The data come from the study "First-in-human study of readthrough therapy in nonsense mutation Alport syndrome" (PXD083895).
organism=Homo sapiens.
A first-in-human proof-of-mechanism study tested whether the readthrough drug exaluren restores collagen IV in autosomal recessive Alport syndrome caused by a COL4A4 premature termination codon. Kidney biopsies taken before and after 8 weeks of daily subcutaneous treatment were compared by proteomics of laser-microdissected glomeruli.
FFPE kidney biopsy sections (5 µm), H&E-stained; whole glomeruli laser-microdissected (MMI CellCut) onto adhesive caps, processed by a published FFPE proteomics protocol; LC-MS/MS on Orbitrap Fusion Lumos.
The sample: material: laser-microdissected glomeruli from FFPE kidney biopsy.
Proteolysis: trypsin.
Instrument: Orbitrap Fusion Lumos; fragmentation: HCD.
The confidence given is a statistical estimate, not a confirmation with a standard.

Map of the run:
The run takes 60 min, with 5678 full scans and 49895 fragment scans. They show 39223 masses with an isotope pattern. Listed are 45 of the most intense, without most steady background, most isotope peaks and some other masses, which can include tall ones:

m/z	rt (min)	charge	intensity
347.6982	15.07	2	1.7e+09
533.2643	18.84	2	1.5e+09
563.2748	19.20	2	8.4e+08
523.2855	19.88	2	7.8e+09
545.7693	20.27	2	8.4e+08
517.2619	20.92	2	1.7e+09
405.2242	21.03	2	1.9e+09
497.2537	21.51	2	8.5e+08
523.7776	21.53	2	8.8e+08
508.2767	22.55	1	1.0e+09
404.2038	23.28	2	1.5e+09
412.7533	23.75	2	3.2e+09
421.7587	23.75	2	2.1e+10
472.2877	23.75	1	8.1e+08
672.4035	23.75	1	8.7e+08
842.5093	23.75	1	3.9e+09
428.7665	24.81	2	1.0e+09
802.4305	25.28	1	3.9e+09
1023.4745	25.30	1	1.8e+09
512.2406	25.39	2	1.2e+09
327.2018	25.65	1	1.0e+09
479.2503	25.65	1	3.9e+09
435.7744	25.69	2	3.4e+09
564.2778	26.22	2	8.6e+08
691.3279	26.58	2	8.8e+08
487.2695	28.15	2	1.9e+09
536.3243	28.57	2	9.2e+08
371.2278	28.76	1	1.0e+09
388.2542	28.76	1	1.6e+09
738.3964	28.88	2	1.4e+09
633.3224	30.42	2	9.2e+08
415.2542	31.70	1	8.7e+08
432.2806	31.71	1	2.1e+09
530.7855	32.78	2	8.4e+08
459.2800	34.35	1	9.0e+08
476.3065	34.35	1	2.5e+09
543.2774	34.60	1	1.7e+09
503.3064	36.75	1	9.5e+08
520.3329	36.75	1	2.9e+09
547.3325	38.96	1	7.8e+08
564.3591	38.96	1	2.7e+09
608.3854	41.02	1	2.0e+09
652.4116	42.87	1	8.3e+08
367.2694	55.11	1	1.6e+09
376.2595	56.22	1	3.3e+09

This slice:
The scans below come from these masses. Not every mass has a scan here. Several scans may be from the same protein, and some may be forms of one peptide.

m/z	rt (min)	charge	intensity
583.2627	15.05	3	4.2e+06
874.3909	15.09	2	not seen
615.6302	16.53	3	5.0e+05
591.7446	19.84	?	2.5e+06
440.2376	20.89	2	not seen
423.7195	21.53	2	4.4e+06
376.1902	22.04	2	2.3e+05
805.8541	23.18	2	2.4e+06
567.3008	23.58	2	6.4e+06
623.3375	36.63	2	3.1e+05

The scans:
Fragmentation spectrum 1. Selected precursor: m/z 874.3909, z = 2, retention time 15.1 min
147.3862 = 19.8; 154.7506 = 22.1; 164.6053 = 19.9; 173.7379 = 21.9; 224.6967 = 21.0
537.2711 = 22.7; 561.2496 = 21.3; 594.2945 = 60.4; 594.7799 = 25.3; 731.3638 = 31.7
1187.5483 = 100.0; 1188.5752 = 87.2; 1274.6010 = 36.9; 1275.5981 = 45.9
Top hit: GSGSGQSPSSGQHGTGFGR (probable)
Peak assignments: {"y5": 537.2711, "y6": 594.2945, "y7": 731.3638, "y12": 1187.5483, "y13": 1274.6010, "y13 isotope": 1275.5981}

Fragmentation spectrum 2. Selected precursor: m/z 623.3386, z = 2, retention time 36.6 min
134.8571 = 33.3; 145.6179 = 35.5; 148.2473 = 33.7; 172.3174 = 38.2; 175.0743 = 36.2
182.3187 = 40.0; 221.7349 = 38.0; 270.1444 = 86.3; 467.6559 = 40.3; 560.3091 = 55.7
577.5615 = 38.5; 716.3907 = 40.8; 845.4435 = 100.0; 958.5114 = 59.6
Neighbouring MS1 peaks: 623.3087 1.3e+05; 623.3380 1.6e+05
Top hit: SSLLEK(+27.99)GLDGAK (possible)
Peak assignments: {"b2": 175.0743, "b3-H2O": 270.1444, "y6": 560.3091, "y7": 716.3907, "y8": 845.4435, "y9": 958.5114}

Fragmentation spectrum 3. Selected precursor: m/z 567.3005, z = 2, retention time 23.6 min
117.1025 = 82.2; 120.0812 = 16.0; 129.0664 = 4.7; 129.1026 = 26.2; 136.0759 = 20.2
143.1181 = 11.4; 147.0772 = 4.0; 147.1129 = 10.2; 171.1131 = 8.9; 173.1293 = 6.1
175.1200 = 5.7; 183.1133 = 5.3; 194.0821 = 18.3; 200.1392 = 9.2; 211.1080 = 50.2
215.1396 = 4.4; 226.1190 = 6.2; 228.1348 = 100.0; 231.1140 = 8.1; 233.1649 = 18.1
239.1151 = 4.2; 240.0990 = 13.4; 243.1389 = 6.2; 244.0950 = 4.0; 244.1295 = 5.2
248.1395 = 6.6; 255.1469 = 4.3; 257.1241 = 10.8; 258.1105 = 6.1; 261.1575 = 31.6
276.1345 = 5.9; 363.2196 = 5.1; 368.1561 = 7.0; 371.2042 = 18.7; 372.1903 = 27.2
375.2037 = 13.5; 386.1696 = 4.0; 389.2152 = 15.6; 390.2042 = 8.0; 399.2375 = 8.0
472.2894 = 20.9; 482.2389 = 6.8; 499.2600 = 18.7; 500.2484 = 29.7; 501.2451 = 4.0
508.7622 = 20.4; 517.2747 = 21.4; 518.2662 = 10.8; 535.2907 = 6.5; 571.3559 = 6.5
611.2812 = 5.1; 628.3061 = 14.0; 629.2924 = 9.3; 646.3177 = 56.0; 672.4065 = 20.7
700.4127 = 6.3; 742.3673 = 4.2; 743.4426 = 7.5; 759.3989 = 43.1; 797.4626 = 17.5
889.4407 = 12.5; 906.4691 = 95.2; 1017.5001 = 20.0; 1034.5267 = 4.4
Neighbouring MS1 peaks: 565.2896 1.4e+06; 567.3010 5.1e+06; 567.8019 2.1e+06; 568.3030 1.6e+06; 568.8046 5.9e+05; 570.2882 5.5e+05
Top hit: VQFLEQQNK (confident)
Peak assignments: {"imm. F": 120.0812, "y1-H2O": 129.1026, "y1": 147.1129, "a2": 200.1392, "b2-NH3": 211.1080, "b2": 228.1348, "internal-EQ-H2O": 240.0990, "y2-NH3": 244.1295, "internal-QF-CO": 248.1395, "internal-QQ": 257.1241, "internal-EQ": 258.1105, "y2": 261.1575, "internal-QF": 276.1345, "internal-EQQ-H2O": 368.1561, "y3-H2O": 371.2042, "y3-NH3": 372.1903, "b3": 375.2037, "internal-EQQ": 386.1696, "y3": 389.2152, "internal-FLE": 390.2042, "y4-H2O": 499.2600, "y4-NH3": 500.2484, "y8-H2O++": 508.7622, "y4": 517.2747, "internal-QFLE": 518.2662, "y5-H2O": 628.3061, "y5-NH3": 629.2924, "y5": 646.3177, "y6-NH3": 742.3673, "y6": 759.3989, "y7-NH3": 889.4407, "y7": 906.4691, "y8-NH3": 1017.5001, "y8": 1034.5267}

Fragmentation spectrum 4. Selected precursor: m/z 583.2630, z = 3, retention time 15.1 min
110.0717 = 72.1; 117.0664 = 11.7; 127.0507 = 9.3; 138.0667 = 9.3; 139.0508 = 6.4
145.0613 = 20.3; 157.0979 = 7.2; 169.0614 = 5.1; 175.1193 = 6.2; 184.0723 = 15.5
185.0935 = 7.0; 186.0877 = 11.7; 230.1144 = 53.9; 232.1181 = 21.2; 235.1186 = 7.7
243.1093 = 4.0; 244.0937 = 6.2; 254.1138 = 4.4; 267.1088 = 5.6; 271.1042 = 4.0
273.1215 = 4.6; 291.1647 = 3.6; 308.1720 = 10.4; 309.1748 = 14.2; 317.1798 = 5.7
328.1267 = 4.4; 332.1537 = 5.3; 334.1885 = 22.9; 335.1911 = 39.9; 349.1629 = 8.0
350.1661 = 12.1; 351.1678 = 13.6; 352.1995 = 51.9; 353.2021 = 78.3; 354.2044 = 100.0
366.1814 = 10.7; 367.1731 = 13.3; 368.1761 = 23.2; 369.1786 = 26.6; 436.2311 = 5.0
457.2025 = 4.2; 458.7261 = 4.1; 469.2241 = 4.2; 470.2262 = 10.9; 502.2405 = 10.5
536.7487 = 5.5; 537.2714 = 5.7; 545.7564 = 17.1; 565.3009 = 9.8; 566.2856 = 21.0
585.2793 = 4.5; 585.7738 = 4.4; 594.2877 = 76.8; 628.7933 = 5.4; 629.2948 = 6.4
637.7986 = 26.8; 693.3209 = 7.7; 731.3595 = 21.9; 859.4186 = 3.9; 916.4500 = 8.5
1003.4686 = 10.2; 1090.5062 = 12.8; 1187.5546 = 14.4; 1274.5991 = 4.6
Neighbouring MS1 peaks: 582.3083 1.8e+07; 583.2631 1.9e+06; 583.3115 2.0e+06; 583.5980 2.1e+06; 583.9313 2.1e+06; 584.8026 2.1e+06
Same neutral mass as scan 1, in a different charge state and at about the same time. The peaks in common include scan 1's y5, y7, y12 and y13.
Top hit: GSGSGQSPSSGQHGTGFGR (confident)
Peak assignments: {"imm. H": 110.0717, "a2": 117.0664, "b2-H2O": 127.0507, "b2": 145.0613, "y1": 175.1193, "b3-H2O": 184.0723, "b4-H2O": 271.1042, "internal-SGQ": 273.1215, "b5-H2O": 328.1267, "y7++": 366.1814, "y4": 436.2311, "internal-PSSGQ": 457.2025, "y9++": 458.7261, "y10++": 502.2405, "y11-H2O++": 536.7487, "y5": 537.2714, "y11++": 545.7564, "y12-H2O++": 585.2793, "y12-NH3++": 585.7738, "y13-H2O++": 628.7933, "y13-H2O++ isotope": 629.2948, "y13++": 637.7986, "y14-NH3++": 693.3209, "y7": 731.3595, "y8": 859.4186, "y9": 916.4500, "y10": 1003.4686, "y11": 1090.5062, "y12": 1187.5546, "y13": 1274.5991}

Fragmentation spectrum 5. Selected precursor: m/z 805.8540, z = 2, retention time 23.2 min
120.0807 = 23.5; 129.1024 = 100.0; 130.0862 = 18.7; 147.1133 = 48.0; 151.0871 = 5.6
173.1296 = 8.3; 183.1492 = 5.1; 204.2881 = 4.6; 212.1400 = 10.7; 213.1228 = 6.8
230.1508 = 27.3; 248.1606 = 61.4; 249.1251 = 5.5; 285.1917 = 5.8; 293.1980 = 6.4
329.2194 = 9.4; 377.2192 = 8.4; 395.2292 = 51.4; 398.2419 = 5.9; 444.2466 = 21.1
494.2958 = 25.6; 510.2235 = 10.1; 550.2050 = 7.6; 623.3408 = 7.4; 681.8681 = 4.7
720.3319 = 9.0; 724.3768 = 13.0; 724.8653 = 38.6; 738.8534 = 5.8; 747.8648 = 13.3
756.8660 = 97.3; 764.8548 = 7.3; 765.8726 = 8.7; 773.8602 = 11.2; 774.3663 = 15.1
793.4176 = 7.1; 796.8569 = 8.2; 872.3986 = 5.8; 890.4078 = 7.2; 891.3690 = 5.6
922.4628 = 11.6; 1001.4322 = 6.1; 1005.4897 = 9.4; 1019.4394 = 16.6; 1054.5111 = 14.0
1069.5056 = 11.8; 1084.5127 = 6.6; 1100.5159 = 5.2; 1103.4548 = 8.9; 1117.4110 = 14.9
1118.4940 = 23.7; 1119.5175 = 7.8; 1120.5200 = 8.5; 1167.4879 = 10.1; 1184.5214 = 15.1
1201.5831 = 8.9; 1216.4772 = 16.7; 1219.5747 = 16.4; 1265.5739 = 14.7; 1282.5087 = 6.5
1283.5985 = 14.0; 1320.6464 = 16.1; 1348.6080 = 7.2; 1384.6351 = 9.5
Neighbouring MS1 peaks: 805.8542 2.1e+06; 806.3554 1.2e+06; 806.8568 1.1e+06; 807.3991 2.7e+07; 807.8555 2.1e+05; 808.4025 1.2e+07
Top hit: KTVDM(+15.99)ES(+79.97)TEVFTK (confident)
Peak assignments: {"imm. F": 120.0807, "y1-H2O": 129.1024, "y1-NH3": 130.0862, "y1": 147.1133, "b2-H2O": 212.1400, "b2-NH3": 213.1228, "b2": 230.1508, "y2": 248.1606, "internal-FT": 249.1251, "b3": 329.2194, "y3-H2O": 377.2192, "y3": 395.2292, "b4": 444.2466, "y4": 494.2958, "b9-H3PO4++": 510.2235, "b9-H2O++": 550.2050, "y5": 623.3408, "b6": 720.3319, "y6": 724.3768, "precursor-H3PO4++": 756.8660, "precursor-CH4SO++": 773.8602, "precursor-CH4SO++ isotope": 774.3663, "y7-H3PO4": 793.4176, "precursor-H2O++": 796.8569, "b8-H3PO4": 890.4078, "y8-H3PO4": 922.4628, "b9-H3PO4": 1019.4394, "y9-H3PO4": 1069.5056, "b9": 1117.4110, "b10-H3PO4": 1118.4940, "y10-H3PO4": 1184.5214, "b10": 1216.4772, "b11-H3PO4": 1265.5739, "y10": 1282.5087, "y11-H3PO4": 1283.5985, "y12-H3PO4": 1384.6351}

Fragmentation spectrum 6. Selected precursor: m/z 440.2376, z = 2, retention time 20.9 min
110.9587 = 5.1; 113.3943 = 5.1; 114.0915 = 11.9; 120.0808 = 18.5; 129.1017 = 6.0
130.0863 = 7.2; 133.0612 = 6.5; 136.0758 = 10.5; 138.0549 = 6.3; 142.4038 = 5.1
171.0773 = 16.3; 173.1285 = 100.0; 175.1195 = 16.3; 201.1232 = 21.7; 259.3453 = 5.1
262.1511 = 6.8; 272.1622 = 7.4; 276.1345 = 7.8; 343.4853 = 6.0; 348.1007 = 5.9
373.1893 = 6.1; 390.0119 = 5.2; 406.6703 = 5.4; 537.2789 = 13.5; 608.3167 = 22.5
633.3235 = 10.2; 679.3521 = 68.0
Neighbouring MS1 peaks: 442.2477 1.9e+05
Top hit: SIAAFQSR (confident)
Peak assignments: {"imm. F": 120.0808, "a2": 173.1285, "y1": 175.1195, "b2": 201.1232, "y2": 262.1511, "b3": 272.1622, "internal-FQ": 276.1345, "y4": 537.2789, "y5": 608.3167, "y6": 679.3521}

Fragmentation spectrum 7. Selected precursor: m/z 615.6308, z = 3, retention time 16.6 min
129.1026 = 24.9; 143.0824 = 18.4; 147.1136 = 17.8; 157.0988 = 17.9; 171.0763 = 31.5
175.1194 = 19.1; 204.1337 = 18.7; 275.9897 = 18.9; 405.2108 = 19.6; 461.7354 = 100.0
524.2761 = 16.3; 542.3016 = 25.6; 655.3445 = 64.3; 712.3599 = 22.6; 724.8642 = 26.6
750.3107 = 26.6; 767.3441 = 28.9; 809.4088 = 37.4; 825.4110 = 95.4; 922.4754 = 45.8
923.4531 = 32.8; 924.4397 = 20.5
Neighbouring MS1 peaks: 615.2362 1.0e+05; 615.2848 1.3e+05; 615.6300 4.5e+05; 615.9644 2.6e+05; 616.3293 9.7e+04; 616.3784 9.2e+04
Top hit: VGP(+15.99)P(+15.99)GPSGNAGPP(+15.99)GP(+15.99)P(+15.99)GPAGK (unlikely); alternatively VGPP(+15.99)GP(+15.99)SGNAGPP(+15.99)GP(+15.99)P(+15.99)GPAGK (unlikely)
Peak assignments, assuming the first: {"a2": 129.1026, "internal-GP(+15.99)-CO": 143.0824, "y1": 147.1136, "b2": 157.0988, "internal-GP(+15.99)": 171.0763, "y2": 204.1337, "y10++": 461.7354, "y6": 542.3016, "y7": 655.3445, "y8": 712.3599, "y9": 825.4110, "y10": 922.4754}

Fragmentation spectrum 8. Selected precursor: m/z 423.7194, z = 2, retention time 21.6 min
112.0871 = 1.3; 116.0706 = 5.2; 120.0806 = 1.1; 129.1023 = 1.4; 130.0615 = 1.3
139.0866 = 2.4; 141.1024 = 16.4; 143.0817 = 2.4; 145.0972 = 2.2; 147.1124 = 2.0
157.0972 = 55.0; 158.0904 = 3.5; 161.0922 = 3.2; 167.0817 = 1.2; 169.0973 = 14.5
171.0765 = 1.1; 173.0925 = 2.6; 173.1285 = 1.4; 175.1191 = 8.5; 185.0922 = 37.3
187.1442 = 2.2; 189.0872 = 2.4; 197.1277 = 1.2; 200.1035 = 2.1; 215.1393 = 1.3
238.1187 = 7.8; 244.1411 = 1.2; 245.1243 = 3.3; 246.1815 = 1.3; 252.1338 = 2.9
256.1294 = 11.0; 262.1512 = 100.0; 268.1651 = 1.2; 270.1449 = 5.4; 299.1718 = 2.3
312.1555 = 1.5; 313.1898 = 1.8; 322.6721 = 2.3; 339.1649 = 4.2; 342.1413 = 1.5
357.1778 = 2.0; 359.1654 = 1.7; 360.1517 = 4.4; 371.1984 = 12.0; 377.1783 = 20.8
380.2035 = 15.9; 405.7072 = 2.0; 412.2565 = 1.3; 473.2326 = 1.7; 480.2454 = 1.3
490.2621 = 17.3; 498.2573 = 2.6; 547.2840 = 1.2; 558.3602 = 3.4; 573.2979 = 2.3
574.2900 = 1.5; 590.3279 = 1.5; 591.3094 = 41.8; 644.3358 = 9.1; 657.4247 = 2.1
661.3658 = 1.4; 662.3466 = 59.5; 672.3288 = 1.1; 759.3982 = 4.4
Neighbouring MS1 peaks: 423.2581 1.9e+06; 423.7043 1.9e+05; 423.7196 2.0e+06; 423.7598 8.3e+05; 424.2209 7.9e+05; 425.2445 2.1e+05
Top hit: EVQEVSR (unlikely); alternatively SPAIDSTR (unlikely)
Peak assignments, assuming the first: {"imm. R-NH3": 112.0871, "y1-NH3": 158.0904, "y1": 175.1191, "y2-H2O": 244.1411, "y2-NH3": 245.1243, "y2": 262.1512, "b3-H2O": 339.1649, "b3": 357.1778, "y4-NH3": 473.2326, "y4": 490.2621}

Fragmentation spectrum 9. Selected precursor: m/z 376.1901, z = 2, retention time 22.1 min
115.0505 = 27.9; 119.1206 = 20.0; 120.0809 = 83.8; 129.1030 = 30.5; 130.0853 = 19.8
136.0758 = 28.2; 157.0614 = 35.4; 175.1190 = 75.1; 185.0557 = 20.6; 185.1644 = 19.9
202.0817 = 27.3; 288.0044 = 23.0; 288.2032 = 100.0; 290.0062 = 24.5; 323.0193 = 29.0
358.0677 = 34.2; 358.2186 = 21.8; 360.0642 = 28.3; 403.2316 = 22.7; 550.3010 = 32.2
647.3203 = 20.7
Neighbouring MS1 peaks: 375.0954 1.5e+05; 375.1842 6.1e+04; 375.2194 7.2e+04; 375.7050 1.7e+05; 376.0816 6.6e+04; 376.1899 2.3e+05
Top hit: GGSFDLR (confident)
Peak assignments: {"b2": 115.0505, "imm. F": 120.0809, "y1": 175.1190, "b3": 202.0817, "y2": 288.2032, "y3": 403.2316, "y4": 550.3010}

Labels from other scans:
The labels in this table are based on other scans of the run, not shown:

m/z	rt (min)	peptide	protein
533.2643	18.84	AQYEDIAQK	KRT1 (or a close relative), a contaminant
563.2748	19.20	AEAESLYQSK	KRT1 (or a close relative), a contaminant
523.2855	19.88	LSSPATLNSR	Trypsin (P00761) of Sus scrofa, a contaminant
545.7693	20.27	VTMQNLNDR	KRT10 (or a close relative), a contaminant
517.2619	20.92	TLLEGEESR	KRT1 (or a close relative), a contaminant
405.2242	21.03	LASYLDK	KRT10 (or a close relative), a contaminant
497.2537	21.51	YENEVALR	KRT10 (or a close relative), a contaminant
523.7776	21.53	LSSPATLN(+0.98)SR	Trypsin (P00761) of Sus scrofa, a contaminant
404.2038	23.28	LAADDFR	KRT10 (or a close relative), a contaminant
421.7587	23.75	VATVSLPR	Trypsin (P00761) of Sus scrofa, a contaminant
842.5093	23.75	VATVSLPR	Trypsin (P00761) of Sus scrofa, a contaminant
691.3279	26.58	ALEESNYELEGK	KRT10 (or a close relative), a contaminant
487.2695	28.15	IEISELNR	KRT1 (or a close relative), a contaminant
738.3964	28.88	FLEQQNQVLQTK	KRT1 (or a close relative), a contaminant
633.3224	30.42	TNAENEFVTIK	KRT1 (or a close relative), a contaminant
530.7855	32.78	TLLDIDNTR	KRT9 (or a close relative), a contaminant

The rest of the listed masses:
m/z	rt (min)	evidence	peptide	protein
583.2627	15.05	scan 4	GSGSGQSPSSGQHGTGFGR	HRNR, a contaminant
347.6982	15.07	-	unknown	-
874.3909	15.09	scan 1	GSGSGQSPSSGQHGTGFGR	HRNR, a contaminant
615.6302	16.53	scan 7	VGP(+15.99)P(+15.99)GPSGNAGPP(+15.99)GP(+15.99)P(+15.99)GPAGK (only a guess)	COL1A1, if the peptide is right
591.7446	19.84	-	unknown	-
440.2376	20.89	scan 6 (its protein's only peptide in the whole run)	SIAAFQSR	ALOXE3 (rests on one peptide)
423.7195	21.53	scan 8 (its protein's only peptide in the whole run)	EVQEVSR (only a guess)	GOLIM4, if the peptide is right (rests on one peptide)
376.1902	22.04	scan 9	GGSFDLR	SYNGR2 (or a close relative)
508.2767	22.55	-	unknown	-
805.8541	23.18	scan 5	KTVDM(+15.99)ES(+79.97)TEVFTK	CSN1S2 of Bos taurus, a contaminant
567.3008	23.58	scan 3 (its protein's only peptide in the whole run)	VQFLEQQNK	KRT4 (or a close relative), a contaminant (rests on one peptide)
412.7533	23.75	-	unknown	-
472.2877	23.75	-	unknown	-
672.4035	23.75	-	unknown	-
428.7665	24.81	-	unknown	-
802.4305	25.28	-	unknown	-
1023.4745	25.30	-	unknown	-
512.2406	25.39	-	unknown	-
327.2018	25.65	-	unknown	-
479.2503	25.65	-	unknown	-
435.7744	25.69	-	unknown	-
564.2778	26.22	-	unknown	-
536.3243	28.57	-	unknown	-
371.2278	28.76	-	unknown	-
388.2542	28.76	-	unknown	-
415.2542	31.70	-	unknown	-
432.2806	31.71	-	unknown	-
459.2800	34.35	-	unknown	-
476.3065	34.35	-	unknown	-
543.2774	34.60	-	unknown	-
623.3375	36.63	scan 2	SSLLEK(+27.99)GLDGAK (only a guess)	DCD, a contaminant, if the peptide is right
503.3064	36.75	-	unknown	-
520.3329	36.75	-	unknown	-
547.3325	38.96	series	probably an ethoxylated polymer, in a series 44.026 Da apart in neutral mass	-
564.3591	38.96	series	probably an ethoxylated polymer, in a series 44.026 Da apart in neutral mass	-
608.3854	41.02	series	probably an ethoxylated polymer, in a series 44.026 Da apart in neutral mass	-
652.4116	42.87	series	probably an ethoxylated polymer, in a series 44.026 Da apart in neutral mass	-
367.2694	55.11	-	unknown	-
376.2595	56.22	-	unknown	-